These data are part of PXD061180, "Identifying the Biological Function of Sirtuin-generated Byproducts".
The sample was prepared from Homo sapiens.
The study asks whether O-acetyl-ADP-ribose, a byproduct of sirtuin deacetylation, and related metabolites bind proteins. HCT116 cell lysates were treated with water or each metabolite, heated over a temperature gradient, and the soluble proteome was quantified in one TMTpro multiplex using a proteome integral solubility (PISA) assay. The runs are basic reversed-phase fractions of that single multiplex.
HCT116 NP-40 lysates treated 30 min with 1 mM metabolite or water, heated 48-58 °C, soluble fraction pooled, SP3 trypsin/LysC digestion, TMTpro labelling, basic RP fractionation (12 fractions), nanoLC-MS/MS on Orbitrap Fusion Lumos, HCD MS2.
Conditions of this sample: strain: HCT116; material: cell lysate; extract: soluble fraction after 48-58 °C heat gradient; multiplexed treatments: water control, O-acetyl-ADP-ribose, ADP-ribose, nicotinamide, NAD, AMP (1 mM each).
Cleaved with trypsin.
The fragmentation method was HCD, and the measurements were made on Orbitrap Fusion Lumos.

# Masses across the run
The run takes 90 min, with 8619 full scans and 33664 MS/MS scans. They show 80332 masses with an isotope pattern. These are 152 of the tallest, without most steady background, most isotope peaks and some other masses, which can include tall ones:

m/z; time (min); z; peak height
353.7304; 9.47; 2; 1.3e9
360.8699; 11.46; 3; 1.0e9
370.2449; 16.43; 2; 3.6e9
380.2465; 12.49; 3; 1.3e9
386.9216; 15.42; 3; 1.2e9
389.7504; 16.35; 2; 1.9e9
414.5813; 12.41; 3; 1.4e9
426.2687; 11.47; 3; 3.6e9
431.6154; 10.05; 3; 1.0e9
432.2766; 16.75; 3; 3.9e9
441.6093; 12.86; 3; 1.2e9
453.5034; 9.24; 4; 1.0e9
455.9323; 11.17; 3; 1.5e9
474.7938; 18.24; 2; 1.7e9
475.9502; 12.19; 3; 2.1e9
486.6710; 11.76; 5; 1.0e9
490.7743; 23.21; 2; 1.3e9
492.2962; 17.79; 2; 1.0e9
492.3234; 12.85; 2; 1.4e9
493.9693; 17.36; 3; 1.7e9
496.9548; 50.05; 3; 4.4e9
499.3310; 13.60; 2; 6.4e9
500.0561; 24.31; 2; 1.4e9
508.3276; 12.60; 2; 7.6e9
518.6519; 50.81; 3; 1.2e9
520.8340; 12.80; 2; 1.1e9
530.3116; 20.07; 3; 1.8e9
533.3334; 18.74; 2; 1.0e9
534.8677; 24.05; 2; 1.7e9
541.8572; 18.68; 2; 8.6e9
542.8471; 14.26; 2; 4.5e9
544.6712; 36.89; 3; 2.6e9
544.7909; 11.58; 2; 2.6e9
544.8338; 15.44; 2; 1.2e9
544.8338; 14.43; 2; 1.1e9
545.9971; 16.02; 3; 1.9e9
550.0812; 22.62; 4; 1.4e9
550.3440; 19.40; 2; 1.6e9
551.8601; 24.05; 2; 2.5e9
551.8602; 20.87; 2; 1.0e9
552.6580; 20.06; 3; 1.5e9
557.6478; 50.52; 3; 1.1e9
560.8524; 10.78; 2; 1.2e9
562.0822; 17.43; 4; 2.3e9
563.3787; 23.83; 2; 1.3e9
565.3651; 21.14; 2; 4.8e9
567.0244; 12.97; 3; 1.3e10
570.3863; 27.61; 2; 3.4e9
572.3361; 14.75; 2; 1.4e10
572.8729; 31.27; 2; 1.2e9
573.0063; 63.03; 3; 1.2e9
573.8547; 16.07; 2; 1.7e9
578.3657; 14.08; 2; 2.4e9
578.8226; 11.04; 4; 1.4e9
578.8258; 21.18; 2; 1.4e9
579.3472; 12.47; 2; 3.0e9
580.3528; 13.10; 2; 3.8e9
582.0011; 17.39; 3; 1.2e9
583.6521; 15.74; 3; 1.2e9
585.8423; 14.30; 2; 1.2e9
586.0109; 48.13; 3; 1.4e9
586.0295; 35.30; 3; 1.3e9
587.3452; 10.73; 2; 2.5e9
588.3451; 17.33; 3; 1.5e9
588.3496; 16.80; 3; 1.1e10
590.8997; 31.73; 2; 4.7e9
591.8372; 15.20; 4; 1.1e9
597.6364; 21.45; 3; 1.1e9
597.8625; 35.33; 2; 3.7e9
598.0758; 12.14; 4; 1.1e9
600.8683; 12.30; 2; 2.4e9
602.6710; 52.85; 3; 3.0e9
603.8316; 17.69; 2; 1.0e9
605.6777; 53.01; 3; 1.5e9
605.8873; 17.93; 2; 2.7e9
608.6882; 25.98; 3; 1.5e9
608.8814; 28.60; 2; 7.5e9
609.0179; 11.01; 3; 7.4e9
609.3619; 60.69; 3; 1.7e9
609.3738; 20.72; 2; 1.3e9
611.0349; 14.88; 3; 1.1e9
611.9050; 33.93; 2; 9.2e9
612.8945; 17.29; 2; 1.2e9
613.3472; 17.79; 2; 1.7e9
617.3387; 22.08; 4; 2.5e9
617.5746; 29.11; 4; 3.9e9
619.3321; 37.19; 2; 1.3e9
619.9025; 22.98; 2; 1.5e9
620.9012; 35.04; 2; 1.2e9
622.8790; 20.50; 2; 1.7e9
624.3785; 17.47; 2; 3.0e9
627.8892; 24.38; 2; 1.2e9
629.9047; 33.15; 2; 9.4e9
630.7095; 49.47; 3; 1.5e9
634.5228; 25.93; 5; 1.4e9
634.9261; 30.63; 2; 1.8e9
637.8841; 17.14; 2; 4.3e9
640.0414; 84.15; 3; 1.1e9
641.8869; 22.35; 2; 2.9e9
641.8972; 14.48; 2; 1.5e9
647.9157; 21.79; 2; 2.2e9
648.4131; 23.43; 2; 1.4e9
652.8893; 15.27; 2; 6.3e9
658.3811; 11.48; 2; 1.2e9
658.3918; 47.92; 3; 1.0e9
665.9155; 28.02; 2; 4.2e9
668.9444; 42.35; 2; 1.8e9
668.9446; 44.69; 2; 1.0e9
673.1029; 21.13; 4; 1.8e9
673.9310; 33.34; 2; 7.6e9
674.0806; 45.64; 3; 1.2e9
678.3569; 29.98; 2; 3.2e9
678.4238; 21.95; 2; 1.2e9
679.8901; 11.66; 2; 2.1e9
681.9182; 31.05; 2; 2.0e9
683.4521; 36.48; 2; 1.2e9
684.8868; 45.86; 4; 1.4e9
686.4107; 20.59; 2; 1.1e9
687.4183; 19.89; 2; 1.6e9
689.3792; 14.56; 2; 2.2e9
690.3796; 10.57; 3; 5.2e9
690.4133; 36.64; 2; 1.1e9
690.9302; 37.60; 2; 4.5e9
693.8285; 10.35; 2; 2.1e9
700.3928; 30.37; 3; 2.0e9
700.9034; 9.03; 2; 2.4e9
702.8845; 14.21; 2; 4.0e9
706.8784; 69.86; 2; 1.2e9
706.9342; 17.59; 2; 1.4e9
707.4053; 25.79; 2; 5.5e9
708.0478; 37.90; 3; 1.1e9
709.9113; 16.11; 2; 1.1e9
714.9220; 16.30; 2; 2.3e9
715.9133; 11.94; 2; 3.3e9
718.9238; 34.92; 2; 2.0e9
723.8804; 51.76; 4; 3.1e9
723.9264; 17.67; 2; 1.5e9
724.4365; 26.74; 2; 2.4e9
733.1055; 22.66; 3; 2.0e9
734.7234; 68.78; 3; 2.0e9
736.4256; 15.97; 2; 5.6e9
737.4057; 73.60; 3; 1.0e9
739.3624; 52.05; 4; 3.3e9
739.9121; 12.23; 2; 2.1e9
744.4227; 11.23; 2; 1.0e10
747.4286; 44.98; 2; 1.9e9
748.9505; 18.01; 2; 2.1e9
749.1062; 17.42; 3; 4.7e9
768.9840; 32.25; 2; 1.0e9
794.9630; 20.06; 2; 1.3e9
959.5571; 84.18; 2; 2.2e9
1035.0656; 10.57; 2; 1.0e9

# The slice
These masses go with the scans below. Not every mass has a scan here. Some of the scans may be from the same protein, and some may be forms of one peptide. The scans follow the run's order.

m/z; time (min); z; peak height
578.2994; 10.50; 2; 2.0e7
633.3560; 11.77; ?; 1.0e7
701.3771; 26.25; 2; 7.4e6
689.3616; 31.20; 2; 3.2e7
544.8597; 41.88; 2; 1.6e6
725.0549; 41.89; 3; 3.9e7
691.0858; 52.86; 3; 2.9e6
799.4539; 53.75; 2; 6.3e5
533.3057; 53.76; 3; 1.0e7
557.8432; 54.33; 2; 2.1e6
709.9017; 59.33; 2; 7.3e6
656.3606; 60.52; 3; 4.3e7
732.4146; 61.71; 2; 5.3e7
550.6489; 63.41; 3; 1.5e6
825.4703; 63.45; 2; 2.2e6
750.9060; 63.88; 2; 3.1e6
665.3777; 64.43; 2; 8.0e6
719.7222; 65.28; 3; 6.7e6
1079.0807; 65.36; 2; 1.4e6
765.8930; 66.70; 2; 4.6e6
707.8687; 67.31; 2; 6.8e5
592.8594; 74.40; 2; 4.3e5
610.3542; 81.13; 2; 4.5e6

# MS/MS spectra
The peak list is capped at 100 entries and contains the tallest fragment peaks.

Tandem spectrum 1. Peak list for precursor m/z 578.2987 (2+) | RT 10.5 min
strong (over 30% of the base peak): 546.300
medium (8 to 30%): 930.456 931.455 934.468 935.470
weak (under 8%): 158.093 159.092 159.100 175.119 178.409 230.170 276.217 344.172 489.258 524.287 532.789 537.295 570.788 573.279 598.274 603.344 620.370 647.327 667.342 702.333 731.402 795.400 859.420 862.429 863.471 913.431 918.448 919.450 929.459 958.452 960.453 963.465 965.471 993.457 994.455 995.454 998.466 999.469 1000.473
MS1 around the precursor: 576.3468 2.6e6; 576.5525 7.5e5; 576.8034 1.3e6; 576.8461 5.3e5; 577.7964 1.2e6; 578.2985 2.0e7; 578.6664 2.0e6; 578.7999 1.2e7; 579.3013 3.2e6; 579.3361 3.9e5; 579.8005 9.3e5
Assignments: y1-NH3 at 158.09; Imm-W at 159.09; y1 at 175.12; y2-NH3 at 344.17; y3 at 489.26; prec-CH4SO^2+ at 546.30; y4-NH3 at 573.28; b4-CH4SO at 603.34; y5 at 647.33; b4 at 667.34; b5-CH4SO at 731.40; b5 at 795.40; b6-H2O at 963.47
Top hit: [TMTpro]-GM[Oxidation]GTQWR
Match confidence: medium, 70%
Next best: none

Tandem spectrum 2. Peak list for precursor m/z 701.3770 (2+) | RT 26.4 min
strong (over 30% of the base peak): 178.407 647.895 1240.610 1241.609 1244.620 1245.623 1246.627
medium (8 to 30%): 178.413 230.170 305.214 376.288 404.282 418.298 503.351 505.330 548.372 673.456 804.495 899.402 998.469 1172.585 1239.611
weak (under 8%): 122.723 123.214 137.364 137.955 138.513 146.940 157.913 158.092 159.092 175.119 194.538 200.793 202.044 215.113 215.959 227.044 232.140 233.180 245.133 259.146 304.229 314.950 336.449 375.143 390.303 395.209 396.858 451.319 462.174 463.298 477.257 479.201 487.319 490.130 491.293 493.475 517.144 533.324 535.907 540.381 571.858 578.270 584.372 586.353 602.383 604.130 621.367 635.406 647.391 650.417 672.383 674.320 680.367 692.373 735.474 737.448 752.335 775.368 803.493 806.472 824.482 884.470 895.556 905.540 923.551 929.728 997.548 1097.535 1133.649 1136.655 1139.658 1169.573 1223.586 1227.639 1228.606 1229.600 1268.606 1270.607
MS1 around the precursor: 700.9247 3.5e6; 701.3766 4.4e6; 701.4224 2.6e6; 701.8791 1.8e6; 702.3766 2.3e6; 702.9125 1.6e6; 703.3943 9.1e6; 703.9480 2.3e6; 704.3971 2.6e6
Assignments: y1-NH3 at 158.09; y1 at 175.12; y2-NH3 at 215.11; y2 at 232.14; cleaved tag at 305.21; y3-NH3 at 375.14; a1 at 376.29; b1 at 404.28; y4-NH3 at 462.17; y4 at 479.20; b2 at 503.35; y5 at 578.27; b3 at 650.42; prec-H2O^2+ at 692.37; b4 at 737.45; y7 at 752.34; b5-H2O at 806.47; b5 at 824.48; a6 at 895.56; y8 at 899.40; b6-H2O at 905.54; b6 at 923.55; y9 at 998.47; b9 at 1227.64
Top hit: [TMTpro]-VVFSSVSC[Carbamidomethyl]GR
Match confidence: high, 99%
Next best: none

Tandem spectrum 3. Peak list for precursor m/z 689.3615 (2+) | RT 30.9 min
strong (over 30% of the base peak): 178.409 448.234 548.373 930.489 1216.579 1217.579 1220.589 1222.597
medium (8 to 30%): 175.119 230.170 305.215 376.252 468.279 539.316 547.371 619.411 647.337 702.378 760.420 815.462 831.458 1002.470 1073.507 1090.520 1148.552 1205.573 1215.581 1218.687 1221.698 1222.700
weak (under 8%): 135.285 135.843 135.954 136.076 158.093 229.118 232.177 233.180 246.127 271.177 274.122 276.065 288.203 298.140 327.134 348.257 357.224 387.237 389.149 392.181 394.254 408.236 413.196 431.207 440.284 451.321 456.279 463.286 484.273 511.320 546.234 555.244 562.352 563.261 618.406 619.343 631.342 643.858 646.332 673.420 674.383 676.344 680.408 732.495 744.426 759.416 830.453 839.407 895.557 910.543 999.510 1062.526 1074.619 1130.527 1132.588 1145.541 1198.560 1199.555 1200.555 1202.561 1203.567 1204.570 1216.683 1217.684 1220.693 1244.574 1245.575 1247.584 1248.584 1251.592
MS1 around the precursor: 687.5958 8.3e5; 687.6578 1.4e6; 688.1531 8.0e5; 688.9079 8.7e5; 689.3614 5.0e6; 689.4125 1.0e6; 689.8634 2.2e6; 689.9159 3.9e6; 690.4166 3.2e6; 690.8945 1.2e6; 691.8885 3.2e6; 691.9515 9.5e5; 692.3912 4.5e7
Assignments: Imm-Y at 136.08; y1-NH3 at 158.09; y1 at 175.12; y2-NH3 at 271.18; y2 at 288.20; cleaved tag at 305.22; a1 at 348.26; b1 at 376.25; internal-IDC[Carbamidomethyl] at 389.15; internal-YID at 392.18; y3-NH3 at 431.21; y3 at 448.23; a2 at 511.32; b2 at 539.32; y4-NH3 at 546.23; internal-YYID at 555.24; y4 at 563.26; a3 at 674.38; y5 at 676.34; b3 at 702.38; b4 at 815.46; y6 at 839.41; b5 at 930.49; y7 at 1002.47; a6 at 1062.53; b6 at 1090.52
Top hit: [TMTpro]-AYYIDC[Carbamidomethyl]IR
Match confidence: high, 99%
Next best: none

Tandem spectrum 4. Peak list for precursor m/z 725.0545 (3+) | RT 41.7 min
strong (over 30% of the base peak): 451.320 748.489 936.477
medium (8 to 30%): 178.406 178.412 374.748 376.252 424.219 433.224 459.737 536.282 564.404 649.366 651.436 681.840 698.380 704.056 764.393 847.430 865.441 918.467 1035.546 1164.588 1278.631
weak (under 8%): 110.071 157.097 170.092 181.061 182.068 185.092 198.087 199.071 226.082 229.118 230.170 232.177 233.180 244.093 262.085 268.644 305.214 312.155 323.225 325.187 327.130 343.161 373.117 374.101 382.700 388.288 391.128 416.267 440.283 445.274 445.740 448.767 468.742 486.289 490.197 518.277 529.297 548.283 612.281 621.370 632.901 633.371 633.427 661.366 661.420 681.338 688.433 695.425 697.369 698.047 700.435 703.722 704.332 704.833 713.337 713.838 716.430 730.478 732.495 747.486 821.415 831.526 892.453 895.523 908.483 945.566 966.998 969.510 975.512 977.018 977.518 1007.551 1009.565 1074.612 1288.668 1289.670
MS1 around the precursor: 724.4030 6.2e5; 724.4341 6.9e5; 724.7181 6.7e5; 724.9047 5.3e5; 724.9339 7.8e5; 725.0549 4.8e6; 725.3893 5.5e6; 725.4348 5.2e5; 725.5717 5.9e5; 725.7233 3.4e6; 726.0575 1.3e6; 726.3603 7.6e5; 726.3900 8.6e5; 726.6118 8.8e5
Assignments: internal-PS-CO at 157.10; internal-PS at 185.09; internal-EN-H2O at 226.08; internal-LD at 229.12; internal-EN at 244.09; internal-NM[Oxidation] at 262.09; cleaved tag at 305.21; internal-VEN at 343.16; internal-ENM[Oxidation]-H2O at 373.12; y4^2+ at 374.75; b1 at 376.25; internal-ENM[Oxidation] at 391.13; y1 at 451.32; internal-C[Carbamidomethyl]LDT at 490.20; b2-H2O at 518.28; b2 at 536.28; y2 at 564.40; a3 at 621.37; y3-H2O at 633.43; b3 at 649.37; y3 at 651.44; prec-CH4SO^3+ at 703.72; y4-H2O at 730.48; y4 at 748.49; b4 at 764.39; y5-CH4SO at 831.53; b5-H2O at 847.43; b5 at 865.44; y5 at 895.52; a6 at 908.48; b6-H2O at 918.47; b6 at 936.48; y6-CH4SO at 945.57; a7 at 1007.55; y6 at 1009.57; b7 at 1035.55; y7-CH4SO at 1074.61; b8 at 1164.59; b9 at 1278.63
Top hit: [TMTpro]-AC[Carbamidomethyl]LDTAVENM[Oxidation]PSLK[TMTpro]
Match confidence: high, 99%
Next best: none

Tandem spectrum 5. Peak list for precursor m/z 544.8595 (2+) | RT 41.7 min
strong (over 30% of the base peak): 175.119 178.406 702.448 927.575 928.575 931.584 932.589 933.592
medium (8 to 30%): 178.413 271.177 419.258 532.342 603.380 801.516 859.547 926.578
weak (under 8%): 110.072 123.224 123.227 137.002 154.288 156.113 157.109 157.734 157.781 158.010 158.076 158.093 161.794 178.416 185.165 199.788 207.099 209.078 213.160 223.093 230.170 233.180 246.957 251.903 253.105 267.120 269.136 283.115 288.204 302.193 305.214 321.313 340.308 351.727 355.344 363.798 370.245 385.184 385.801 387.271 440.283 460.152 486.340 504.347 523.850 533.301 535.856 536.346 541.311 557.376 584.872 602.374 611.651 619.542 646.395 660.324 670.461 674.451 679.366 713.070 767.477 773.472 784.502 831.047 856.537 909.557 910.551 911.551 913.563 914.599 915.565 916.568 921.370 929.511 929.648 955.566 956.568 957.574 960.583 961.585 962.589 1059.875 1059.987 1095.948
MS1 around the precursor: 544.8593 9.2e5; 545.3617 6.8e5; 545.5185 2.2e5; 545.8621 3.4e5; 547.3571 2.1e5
Assignments: y1-H2O at 157.11; y1-NH3 at 158.09; y1 at 175.12; y2-NH3 at 271.18; y2 at 288.20; cleaved tag at 305.21; y3-NH3 at 370.25; y3 at 387.27; b1 at 419.26; y4 at 486.34; a2 at 504.35; b2 at 532.34; prec-H2O^2+ at 535.86; prec-NH3^2+ at 536.35; y5 at 557.38; b3 at 603.38; y6 at 670.46; a4 at 674.45; b4 at 702.45; b5 at 801.52; b6 at 914.60
Top hit: [TMTpro]-NLAVVLR
Match confidence: high, 99%
Next best: none

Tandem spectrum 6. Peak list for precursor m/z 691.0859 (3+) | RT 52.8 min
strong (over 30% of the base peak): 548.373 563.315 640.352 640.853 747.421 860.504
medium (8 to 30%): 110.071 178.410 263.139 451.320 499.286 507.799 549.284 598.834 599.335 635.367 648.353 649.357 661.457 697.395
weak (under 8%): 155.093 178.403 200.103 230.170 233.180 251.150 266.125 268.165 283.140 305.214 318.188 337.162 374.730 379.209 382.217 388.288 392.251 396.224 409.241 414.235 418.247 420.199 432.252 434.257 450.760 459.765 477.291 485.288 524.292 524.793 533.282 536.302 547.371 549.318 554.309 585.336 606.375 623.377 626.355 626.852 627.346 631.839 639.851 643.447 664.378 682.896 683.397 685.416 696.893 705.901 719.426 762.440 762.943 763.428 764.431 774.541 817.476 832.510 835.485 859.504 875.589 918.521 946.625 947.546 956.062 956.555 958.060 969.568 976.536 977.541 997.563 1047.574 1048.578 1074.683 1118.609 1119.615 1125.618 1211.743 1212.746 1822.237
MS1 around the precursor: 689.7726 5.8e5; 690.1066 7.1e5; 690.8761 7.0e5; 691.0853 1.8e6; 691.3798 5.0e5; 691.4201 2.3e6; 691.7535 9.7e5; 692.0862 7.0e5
Assignments: Imm-H at 110.07; internal-QA at 200.10; internal-LH at 251.15; internal-HQ at 266.13; cleaved tag at 305.21; internal-HQA at 337.16; internal-LHQ at 379.21; internal-QATI at 414.24; b1 at 434.26; y1 at 451.32; b6^2+ at 499.29; y2 at 548.37; b2 at 549.28; b7-H2O^2+ at 554.31; b7^2+ at 563.32; b8^2+ at 598.83; b8^2+ iso1 at 599.34; y8^2+ at 606.38; b9-H2O^2+ at 640.35; b9-H2O^2+ iso1 at 640.85; y3-H2O at 643.45; b3 at 648.35; b9^2+ at 649.36; y3 at 661.46; prec-NH3^3+ at 685.42; b10-H2O^2+ at 696.89; b10-H2O^2+ iso1 at 697.40; b10^2+ at 705.90; a4 at 719.43; b4 at 747.42; b11^2+ at 762.44; b11^2+ iso1 at 762.94; y4 at 774.54; a5 at 832.51; b5 at 860.50; y5 at 875.59; y6 at 946.63; a6 at 969.57; b6 at 997.56; y7 at 1074.68; b7 at 1125.62; y8 at 1211.74; y8 iso1 at 1212.75
Top hit: [TMTpro]-EDVVLHQATILPK[TMTpro]
Match confidence: high, 99%
Next best: none

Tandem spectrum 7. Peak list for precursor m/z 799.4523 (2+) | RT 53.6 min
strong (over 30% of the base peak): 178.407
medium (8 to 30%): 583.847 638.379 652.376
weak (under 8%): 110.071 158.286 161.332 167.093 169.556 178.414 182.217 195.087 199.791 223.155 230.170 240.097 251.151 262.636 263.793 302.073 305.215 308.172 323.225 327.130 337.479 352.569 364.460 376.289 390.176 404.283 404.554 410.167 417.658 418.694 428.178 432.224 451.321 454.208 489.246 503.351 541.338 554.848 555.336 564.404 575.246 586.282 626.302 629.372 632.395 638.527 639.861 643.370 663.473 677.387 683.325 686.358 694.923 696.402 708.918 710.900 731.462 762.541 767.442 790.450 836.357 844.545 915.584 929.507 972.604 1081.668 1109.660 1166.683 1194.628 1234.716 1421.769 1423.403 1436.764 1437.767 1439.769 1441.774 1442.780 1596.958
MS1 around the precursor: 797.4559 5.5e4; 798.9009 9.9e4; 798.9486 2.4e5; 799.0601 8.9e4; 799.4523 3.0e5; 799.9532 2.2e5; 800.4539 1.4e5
Assignments: Imm-H at 110.07; cleaved tag at 305.22; internal-GHL at 308.17; a1 at 376.29; b1 at 404.28; y3 at 432.22; y4 at 489.25; b2 at 503.35; b8^2+ at 555.34; b9^2+ at 583.85; y5 at 626.30; b3 at 632.40; b10-H2O^2+ at 643.37; b10^2+ at 652.38; y6 at 683.33; b11^2+ at 708.92; b4 at 731.46; prec-H2O^2+ at 790.45; b5 at 844.55; b6 at 915.58; b7 at 972.60; a8 at 1081.67; b8 at 1109.66; b9 at 1166.68; y11 at 1194.63
Top hit: [TMTpro]-VVEVLAGHGHLY
Match confidence: high, 99%
Next best: none

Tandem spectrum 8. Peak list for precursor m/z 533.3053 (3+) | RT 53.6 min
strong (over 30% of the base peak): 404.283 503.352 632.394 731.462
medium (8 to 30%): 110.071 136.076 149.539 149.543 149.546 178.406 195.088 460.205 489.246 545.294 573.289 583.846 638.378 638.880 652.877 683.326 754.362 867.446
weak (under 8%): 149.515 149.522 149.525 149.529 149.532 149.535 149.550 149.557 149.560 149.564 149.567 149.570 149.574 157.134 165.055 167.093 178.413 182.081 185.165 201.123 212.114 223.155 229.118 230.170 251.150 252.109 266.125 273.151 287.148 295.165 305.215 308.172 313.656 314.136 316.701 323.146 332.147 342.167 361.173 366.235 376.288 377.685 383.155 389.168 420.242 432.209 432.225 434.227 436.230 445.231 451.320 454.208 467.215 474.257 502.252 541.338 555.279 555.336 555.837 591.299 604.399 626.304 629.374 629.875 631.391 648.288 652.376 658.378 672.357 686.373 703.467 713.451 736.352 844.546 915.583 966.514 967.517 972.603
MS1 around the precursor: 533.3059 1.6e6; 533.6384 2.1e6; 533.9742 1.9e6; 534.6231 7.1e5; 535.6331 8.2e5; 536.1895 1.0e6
Same neutral mass as scan 7, at another charge and at about the same time. The peaks in common include that scan's b7, b8^2+, b9^2+, b10^2+, y3, y4, y5 and y6.
Assignments: Imm-H at 110.07; Imm-Y at 136.08; internal-GH-CO at 167.09; y1 at 182.08; internal-GH at 195.09; internal-VE-CO at 201.12; internal-HL-CO at 223.16; internal-VE at 229.12; internal-HL at 251.15; internal-GHG at 252.11; internal-AGH at 266.13; y2 at 295.17; cleaved tag at 305.22; internal-GHL at 308.17; y5^2+ at 313.66; internal-AGHG at 323.15; internal-HGH at 332.15; y6^2+ at 342.17; a1 at 376.29; y7^2+ at 377.69; internal-GHGH at 389.17; b1 at 404.28; y3 at 432.23; y8^2+ at 434.23; internal-HGHL at 445.23; y4 at 489.25; b2 at 503.35; b8^2+ at 555.34; b8^2+ iso1 at 555.84; b9^2+ at 583.85; a3 at 604.40; y5 at 626.30; b3 at 632.39; b10^2+ at 652.38; b10^2+ iso1 at 652.88; y6 at 683.33; a4 at 703.47; b4-H2O at 713.45; b4 at 731.46; y7 at 754.36; b5 at 844.55; y8 at 867.45; b6 at 915.58; y9 at 966.51; y9 iso1 at 967.52; b7 at 972.60
Top hit: [TMTpro]-VVEVLAGHGHLY
Match confidence: high, 99%
Next best: none

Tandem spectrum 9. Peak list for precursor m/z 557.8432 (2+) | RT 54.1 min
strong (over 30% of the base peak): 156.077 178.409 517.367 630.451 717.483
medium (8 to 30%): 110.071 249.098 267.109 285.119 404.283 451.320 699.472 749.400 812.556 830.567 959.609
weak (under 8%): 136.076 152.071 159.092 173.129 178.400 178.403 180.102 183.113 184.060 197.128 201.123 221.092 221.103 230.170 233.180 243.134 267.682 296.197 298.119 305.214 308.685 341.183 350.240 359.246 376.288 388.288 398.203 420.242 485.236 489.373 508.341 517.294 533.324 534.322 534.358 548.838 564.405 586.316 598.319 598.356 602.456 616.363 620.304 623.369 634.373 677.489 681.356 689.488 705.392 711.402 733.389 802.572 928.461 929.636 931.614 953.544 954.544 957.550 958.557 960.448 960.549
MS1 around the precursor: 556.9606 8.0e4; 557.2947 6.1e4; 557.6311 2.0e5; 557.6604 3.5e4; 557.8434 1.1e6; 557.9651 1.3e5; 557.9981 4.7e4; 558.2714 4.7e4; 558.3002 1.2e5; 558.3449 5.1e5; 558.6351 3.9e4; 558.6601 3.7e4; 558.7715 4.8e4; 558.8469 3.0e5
Assignments: Imm-H at 110.07; y1 at 156.08; internal-LS-CO at 173.13; internal-LS-H2O at 183.11; internal-LS at 201.12; internal-LE at 243.13; y2-H2O at 267.11; y2 at 285.12; cleaved tag at 305.21; a1 at 376.29; y3 at 398.20; b1 at 404.28; y4 at 485.24; a2 at 489.37; b2 at 517.37; prec-H2O^2+ at 548.84; y5 at 598.32; a3 at 602.46; b3 at 630.45; a4 at 689.49; b4-H2O at 699.47; y6 at 711.40; b4 at 717.48; a5 at 802.57; b5-H2O at 812.56; b5 at 830.57; a6 at 931.61; b6 at 959.61
Top hit: [TMTpro]-VLLSLEH
Match confidence: high, 99%
Next best: none

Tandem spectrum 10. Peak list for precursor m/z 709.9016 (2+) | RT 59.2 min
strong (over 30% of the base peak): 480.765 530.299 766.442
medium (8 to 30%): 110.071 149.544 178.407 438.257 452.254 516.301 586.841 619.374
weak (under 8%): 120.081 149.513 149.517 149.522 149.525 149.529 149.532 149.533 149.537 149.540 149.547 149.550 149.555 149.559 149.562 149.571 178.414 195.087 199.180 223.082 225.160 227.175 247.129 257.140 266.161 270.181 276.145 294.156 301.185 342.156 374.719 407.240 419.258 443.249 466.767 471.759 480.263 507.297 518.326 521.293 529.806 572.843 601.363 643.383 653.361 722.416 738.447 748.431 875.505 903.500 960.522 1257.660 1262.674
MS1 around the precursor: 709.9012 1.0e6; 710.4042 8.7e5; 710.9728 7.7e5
Assignments: Imm-H at 110.07; Imm-F at 120.08; internal-HG at 195.09; internal-LL-CO at 199.18; internal-LL at 227.18; y2 at 247.13; internal-GVL at 270.18; internal-HGV at 294.16; internal-FHG at 342.16; internal-HGVL at 407.24; b1 at 419.26; b5-H2O^2+ at 443.25; b5^2+ at 452.25; b6-H2O^2+ at 471.76; b6^2+ at 480.77; y5 at 516.30; b2 at 518.33; b7-H2O^2+ at 521.29; b7^2+ at 530.30; b8^2+ at 586.84; b3-H2O at 601.36; b3 at 619.37; b9^2+ at 643.38; y6 at 653.36; a4 at 738.45; b4-H2O at 748.43; b4 at 766.44; a5 at 875.51; b5 at 903.50; b6 at 960.52
Top hit: [TMTpro]-NVTFHGVLLD
Match confidence: high, 99%
Next best: none

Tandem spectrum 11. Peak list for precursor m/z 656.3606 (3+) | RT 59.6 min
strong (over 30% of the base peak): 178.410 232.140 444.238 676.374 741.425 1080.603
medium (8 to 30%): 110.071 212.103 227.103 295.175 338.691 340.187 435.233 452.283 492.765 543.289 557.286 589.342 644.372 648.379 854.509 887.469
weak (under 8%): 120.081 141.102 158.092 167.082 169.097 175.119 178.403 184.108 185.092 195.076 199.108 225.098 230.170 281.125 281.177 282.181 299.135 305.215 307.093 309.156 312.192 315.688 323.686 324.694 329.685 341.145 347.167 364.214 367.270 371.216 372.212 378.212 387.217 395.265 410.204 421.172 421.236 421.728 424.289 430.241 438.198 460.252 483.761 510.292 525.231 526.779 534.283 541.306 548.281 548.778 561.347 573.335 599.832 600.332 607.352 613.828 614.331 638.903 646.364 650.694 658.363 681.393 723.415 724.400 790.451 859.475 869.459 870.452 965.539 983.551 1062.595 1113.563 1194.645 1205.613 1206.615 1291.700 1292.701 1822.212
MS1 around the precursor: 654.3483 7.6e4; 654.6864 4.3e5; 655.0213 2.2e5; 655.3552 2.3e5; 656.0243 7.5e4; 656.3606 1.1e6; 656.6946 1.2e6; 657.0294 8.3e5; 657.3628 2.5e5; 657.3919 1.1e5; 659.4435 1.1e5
Assignments: Imm-H at 110.07; Imm-F at 120.08; internal-PA-CO at 141.10; y1-NH3 at 158.09; internal-SP-H2O at 167.08; internal-PA at 169.10; y1 at 175.12; internal-PN-CO at 184.11; internal-SP at 185.09; internal-PE-CO at 199.11; internal-PN at 212.10; internal-HS at 225.10; internal-PE at 227.10; y2 at 232.14; internal-SPN-H2O at 281.13; internal-IPA at 282.18; b2^2+ at 295.18; internal-SPN at 299.14; cleaved tag at 305.22; internal-PNP at 309.16; b3-H2O^2+ at 329.69; b3^2+ at 338.69; internal-PEI at 340.19; internal-NPE at 341.15; y3 at 347.17; y7^2+ at 371.22; b4-H2O^2+ at 378.21; b4^2+ at 387.22; internal-IPAL at 395.27; a1 at 424.29; b5-H2O^2+ at 435.23; internal-PNPE at 438.20; b5^2+ at 444.24; b1 at 452.28; y4 at 460.25; b6-H2O^2+ at 483.76; b6^2+ at 492.77; internal-PALLD at 510.29; b7-H2O^2+ at 548.28; b7-NH3^2+ at 548.78; b7^2+ at 557.29; a2 at 561.35; y5 at 573.34; b2 at 589.34; b8^2+ at 613.83; b8^2+ iso1 at 614.33; y6 at 644.37; a3 at 648.38; b3-H2O at 658.36; b3 at 676.37; y7-H2O at 723.42; y7-NH3 at 724.40; y7 at 741.43; y8 at 854.51; a5 at 859.48; b5-H2O at 869.46; b5 at 887.47; y9-H2O at 965.54; y9 at 983.55; y10-H2O at 1062.60; y10 at 1080.60; b7 at 1113.56; y11 at 1194.65; y12 at 1291.70; y12 iso1 at 1292.70
Top hit: [TMTpro]-FHSPNPEIPALLDGR
Match confidence: high, 99%
Next best: none

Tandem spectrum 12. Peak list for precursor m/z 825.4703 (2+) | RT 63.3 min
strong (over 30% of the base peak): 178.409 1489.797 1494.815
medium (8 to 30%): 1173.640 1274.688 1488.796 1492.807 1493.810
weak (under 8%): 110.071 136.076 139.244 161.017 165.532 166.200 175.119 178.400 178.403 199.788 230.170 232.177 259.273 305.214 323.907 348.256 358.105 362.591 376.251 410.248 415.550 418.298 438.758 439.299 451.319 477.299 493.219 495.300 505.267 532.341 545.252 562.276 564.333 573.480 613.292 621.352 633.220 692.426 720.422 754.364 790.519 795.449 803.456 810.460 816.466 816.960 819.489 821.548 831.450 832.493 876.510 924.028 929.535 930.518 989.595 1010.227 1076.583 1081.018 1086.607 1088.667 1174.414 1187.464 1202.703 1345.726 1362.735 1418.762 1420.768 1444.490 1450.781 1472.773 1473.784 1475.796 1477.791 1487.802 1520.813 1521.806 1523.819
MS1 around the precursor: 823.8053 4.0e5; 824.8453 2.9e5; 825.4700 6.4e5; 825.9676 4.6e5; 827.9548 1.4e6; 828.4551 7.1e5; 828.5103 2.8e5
Assignments: y1 at 175.12; cleaved tag at 305.21; a1 at 348.26; b1 at 376.25; b2 at 477.30; y4-NH3 at 545.25; y4 at 562.28; b3 at 564.33; b4 at 621.35; a5 at 692.43; b5 at 720.42; prec-H2O^2+ at 816.47; prec-NH3^2+ at 816.96; b6 at 819.49; y7 at 831.45; b7 at 876.51; y8 at 930.52; b8 at 989.60; y10 at 1086.61; b9 at 1088.67; y11 at 1173.64; b10 at 1202.70; y12 at 1274.69; b11 at 1362.74
Top hit: [TMTpro]-ATSGVVGLVNC[Carbamidomethyl]LR
Match confidence: high, 99%
Next best: none

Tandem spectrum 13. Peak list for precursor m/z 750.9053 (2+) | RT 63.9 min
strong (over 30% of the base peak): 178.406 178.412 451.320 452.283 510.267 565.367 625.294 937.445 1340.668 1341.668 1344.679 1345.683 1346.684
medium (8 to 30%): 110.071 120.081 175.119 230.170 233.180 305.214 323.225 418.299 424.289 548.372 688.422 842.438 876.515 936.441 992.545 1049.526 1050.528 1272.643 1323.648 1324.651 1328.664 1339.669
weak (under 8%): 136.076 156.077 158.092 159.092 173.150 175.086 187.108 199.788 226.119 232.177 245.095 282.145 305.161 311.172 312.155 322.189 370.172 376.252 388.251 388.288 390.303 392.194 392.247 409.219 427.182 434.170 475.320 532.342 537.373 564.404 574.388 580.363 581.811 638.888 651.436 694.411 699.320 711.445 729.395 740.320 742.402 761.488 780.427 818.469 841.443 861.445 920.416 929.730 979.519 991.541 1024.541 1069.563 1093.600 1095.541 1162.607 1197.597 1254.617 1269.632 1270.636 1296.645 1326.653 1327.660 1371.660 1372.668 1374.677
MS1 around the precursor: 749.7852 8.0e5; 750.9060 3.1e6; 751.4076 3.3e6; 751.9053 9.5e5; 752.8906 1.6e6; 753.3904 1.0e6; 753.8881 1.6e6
Assignments: Imm-F at 120.08; y1-NH3 at 158.09; y1 at 175.12; y2-NH3 at 305.16; cleaved tag at 305.21; internal-PVD at 312.16; y2 at 322.19; y3-NH3 at 392.19; y3 at 409.22; a1 at 424.29; internal-PVDD at 427.18; b1 at 452.28; y4 at 510.27; a2 at 537.37; b2 at 565.37; y5 at 625.29; y6 at 740.32; b4 at 761.49; b5 at 876.52; y8 at 936.44; b6 at 991.54; y9 at 1049.53
Top hit: [TMTpro]-FLPVDDTSFR
Match confidence: high, 99%
Next best: none

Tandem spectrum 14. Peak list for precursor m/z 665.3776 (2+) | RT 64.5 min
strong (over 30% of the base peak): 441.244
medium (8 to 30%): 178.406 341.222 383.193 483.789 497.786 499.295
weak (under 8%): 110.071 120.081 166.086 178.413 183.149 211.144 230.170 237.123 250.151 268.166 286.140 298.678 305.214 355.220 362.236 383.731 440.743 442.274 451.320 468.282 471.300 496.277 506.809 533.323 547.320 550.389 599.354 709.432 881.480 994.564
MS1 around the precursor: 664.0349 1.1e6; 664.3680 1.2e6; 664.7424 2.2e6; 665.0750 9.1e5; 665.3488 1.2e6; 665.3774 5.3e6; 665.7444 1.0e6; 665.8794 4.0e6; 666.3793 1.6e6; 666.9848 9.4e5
Assignments: Imm-H at 110.07; Imm-F at 120.08; y1 at 166.09; internal-PL-CO at 183.15; internal-PL at 211.14; y2 at 237.12; internal-PLG at 268.17; internal-LGD at 286.14; cleaved tag at 305.21; b1 at 362.24; internal-PLGD at 383.19; b5^2+ at 383.73; b6^2+ at 441.24; a2 at 471.30; internal-PLGDI at 496.28; b7^2+ at 497.79; b2 at 499.30; b8^2+ at 547.32; b4 at 709.43; b6 at 881.48; b7 at 994.56
Top hit: [TMTpro]-GHPLGDIVAF
Match confidence: high, 99%
Next best: none

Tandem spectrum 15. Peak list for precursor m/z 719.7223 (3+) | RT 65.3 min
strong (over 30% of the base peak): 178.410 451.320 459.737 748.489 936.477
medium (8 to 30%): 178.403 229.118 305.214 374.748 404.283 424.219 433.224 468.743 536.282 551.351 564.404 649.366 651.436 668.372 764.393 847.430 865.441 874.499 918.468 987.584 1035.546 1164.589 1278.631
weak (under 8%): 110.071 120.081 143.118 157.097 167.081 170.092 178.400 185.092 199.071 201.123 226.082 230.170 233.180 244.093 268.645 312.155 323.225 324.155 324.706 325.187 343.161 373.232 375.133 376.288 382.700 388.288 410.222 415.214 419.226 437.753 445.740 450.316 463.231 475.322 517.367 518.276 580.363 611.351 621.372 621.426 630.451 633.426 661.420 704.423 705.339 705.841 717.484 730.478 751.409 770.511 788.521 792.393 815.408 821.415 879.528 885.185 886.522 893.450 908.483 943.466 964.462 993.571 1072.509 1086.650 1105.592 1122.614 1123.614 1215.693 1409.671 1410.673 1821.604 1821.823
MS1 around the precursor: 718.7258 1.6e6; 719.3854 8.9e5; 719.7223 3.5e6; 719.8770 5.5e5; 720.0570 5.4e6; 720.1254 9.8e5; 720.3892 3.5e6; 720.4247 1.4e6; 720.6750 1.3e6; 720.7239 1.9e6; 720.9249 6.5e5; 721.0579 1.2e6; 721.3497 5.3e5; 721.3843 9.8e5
Compared with scan 4, this peptide measures about 16.00 Da lighter. The peaks in common include scan 4's b7, b8, b9, y1, y2, y3, y4 and y4^2+. Shifted by that mass: scan 4's y5 to 879.53, y6 to 993.57.
Assignments: internal-PS-CO at 157.10; internal-PS-H2O at 167.08; internal-PS at 185.09; internal-SL at 201.12; internal-EN-H2O at 226.08; internal-LD at 229.12; internal-EN at 244.09; cleaved tag at 305.21; internal-VEN at 343.16; y4^2+ at 374.75; internal-ENM at 375.13; y1 at 451.32; b2-H2O at 518.28; b2 at 536.28; y2 at 564.40; y8^2+ at 611.35; a3 at 621.37; y3-H2O at 633.43; b3 at 649.37; y3 at 651.44; y4-H2O at 730.48; y4 at 748.49; b4 at 764.39; b5-H2O at 847.43; b5 at 865.44; y5 at 879.53; a6 at 908.48; b6-H2O at 918.47; b6 at 936.48; y6 at 993.57; b7 at 1035.55; y7-NH3 at 1105.59; y7 at 1122.61; y7 iso1 at 1123.61; b8 at 1164.59; b9 at 1278.63; b10 at 1409.67; b10 iso1 at 1410.67
Top hit: [TMTpro]-AC[Carbamidomethyl]LDTAVENMPSLK[TMTpro]
Match confidence: high, 99%
Next best: none

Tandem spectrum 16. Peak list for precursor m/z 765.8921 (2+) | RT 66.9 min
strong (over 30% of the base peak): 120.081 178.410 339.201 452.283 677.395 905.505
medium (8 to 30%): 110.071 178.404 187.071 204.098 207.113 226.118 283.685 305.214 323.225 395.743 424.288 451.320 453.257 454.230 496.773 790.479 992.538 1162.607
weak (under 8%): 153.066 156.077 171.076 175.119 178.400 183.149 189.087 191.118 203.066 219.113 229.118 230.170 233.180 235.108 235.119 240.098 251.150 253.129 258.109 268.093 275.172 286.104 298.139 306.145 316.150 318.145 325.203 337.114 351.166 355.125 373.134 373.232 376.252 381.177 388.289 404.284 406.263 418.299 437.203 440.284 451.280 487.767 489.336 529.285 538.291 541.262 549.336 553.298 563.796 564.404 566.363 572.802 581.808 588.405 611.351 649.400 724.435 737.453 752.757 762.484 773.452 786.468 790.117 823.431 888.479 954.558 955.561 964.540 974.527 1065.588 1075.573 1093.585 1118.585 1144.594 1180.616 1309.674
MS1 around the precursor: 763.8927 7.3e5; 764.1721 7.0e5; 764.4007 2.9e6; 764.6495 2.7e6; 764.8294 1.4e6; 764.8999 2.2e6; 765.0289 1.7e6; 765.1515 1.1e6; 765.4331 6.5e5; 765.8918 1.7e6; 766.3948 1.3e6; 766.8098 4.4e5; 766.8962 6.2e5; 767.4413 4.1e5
Assignments: Imm-F at 120.08; internal-ST-H2O at 171.08; y2-NH3 at 187.07; internal-ST at 189.09; internal-FA-CO at 191.12; internal-DS at 203.07; y2 at 204.10; internal-SF-CO at 207.11; internal-FA at 219.11; internal-PQ at 226.12; internal-LD at 229.12; internal-SF at 235.11; internal-LDS-H2O at 298.14; cleaved tag at 305.21; internal-SFA at 306.15; internal-LDS at 316.15; internal-PQL at 339.20; y3 at 351.17; a1 at 424.29; b1 at 452.28; internal-PQLD at 454.23; internal-PQLDS at 541.26; b2 at 549.34; a3 at 649.40; b3 at 677.40; a4 at 762.48; b4-NH3 at 773.45; b4 at 790.48; b5-NH3 at 888.48; b5 at 905.51; a6 at 964.54; b6-H2O at 974.53; b6 at 992.54; a7 at 1065.59; b7-H2O at 1075.57; b7 at 1093.59; b8-H2O at 1162.61; b8 at 1180.62; b9-H2O at 1309.67
Top hit: [TMTpro]-FPQLDSTSFAN
Match confidence: high, 99%
Next best: none

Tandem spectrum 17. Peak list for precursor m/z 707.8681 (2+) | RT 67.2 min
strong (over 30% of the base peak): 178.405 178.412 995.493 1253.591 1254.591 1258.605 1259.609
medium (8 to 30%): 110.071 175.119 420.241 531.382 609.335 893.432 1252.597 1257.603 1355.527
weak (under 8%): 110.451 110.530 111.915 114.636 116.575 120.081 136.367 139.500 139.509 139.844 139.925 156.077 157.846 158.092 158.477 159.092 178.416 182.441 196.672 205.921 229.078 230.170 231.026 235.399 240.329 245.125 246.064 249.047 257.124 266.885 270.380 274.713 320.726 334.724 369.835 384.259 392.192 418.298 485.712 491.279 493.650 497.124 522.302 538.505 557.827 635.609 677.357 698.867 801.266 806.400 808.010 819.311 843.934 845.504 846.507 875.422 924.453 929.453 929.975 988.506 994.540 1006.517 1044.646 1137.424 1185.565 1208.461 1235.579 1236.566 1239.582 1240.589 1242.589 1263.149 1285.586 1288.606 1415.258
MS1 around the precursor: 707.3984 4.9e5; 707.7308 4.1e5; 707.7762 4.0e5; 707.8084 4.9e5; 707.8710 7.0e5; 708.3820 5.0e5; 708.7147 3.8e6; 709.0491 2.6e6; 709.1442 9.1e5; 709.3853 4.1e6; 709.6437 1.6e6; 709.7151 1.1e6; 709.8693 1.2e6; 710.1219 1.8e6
Assignments: Imm-F at 120.08; y1-NH3 at 158.09; Imm-W at 159.09; y1 at 175.12; y2-NH3 at 245.13; y3-NH3 at 392.19; b1 at 420.24; b2 at 491.28; y4 at 522.30; y5 at 609.34; b3 at 677.36; prec-H2O^2+ at 698.87; b4 at 806.40; b5-H2O at 875.42; b5 at 893.43; y7 at 924.45; b6-H2O at 988.51; y8 at 995.49; b6 at 1006.52
Top hit: [TMTpro]-DAWESLFSR
Match confidence: high, 99%
Next best: none

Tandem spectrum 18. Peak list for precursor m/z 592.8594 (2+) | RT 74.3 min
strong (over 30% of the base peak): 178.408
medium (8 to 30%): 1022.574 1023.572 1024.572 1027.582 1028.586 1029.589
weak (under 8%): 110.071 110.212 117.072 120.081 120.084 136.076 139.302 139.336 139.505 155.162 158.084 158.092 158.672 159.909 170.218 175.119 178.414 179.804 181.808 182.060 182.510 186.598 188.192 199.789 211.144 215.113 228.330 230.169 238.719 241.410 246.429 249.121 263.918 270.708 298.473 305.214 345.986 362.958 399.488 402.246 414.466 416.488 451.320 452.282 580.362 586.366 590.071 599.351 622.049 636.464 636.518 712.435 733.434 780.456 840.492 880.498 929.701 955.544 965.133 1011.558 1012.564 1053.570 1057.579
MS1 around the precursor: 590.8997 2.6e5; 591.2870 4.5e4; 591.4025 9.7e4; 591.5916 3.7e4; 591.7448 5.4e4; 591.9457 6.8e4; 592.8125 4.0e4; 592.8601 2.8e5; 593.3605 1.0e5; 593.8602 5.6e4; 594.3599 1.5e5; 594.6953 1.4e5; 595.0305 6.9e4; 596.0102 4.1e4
Assignments: Imm-F at 120.08; y1-NH3 at 158.09; y1 at 175.12; y2-NH3 at 215.11; cleaved tag at 305.21; y4 at 402.25; b1 at 452.28; y6 at 586.37; b2 at 599.35; b3 at 712.44; y7 at 733.43; b5 at 840.49
Top hit: [TMTpro]-FFLAGIGR
Match confidence: medium, 80%
Next best: none

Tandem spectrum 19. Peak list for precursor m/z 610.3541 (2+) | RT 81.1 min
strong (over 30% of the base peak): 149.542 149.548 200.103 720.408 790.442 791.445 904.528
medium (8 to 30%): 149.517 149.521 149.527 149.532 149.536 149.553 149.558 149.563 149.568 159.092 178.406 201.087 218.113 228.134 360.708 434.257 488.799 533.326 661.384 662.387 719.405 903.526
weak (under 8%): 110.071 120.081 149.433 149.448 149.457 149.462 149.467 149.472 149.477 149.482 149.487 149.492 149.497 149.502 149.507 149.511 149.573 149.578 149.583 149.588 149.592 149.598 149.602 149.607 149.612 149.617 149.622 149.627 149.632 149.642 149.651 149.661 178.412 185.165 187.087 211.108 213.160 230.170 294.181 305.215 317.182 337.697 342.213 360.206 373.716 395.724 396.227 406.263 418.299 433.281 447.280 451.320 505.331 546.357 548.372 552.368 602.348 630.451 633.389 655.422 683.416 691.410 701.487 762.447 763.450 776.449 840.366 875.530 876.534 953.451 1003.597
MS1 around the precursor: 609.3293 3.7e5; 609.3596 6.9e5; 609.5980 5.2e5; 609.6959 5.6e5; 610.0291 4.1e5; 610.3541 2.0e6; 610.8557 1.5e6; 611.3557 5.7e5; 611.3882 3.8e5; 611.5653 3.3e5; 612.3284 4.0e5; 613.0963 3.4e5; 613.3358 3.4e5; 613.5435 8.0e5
Assignments: Imm-W at 159.09; y2-H2O at 200.10; y2-NH3 at 201.09; y2 at 218.11; cleaved tag at 305.22; y3 at 317.18; a1 at 406.26; b1 at 434.26; a2 at 505.33; b2 at 533.33; a3 at 691.41; b3 at 719.41; a4 at 762.45; b4 at 790.44; a5 at 875.53; b5 at 903.53
Top hit: [TMTpro]-EVWALVQA
Match confidence: high, 98%
Next best: none

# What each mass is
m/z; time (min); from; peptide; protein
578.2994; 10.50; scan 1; [TMTpro]-GM[Oxidation]GTQWR (uncertain); FASN, if the peptide is right
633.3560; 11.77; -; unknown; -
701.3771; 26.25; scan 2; [TMTpro]-VVFSSVSC[Carbamidomethyl]GR; FASN
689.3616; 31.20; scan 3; [TMTpro]-AYYIDC[Carbamidomethyl]IR; FASN
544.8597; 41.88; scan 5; [TMTpro]-NLAVVLR; FASN
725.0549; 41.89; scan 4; [TMTpro]-AC[Carbamidomethyl]LDTAVENM[Oxidation]PSLK[TMTpro]; FASN
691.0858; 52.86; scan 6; [TMTpro]-EDVVLHQATILPK[TMTpro]; FASN
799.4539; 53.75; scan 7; [TMTpro]-VVEVLAGHGHLY; FASN
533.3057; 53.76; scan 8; [TMTpro]-VVEVLAGHGHLY; FASN
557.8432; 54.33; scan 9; [TMTpro]-VLLSLEH; FASN
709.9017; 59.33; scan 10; [TMTpro]-NVTFHGVLLD; FASN
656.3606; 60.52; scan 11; [TMTpro]-FHSPNPEIPALLDGR; FASN
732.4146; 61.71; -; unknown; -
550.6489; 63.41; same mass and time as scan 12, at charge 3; [TMTpro]-ATSGVVGLVNC[Carbamidomethyl]LR; FASN
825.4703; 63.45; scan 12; [TMTpro]-ATSGVVGLVNC[Carbamidomethyl]LR; FASN
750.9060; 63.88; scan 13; [TMTpro]-FLPVDDTSFR; FASN
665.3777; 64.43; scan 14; [TMTpro]-GHPLGDIVAF; FASN
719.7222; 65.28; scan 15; [TMTpro]-AC[Carbamidomethyl]LDTAVENMPSLK[TMTpro]; FASN
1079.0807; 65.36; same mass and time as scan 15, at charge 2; [TMTpro]-AC[Carbamidomethyl]LDTAVENMPSLK[TMTpro]; FASN
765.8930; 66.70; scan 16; [TMTpro]-FPQLDSTSFAN; FASN
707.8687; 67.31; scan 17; [TMTpro]-DAWESLFSR; FASN
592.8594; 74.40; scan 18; [TMTpro]-FFLAGIGR (uncertain); FASN, if the peptide is right
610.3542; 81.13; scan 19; [TMTpro]-EVWALVQA; FASN

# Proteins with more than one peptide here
- Scans 2, 3, 4, 5, 6, 7, 8, 9, 10, 11, 12, 13, 14, 15, 16, 17 and 19: 15 peptides of Fatty acid synthase (FASN, P49327). These scans cover residues 344-350, 359-373, 915-927, 1226-1239, 1242-1253, 1350-1359, 1375-1383, 1414-1423, 1449-1461, 1712-1722, 1788-1797, 1809-1816, 1970-1976, 2017-2026 and 2287-2294 of its 2511 residues. Scans 1 and 18 may belong here too.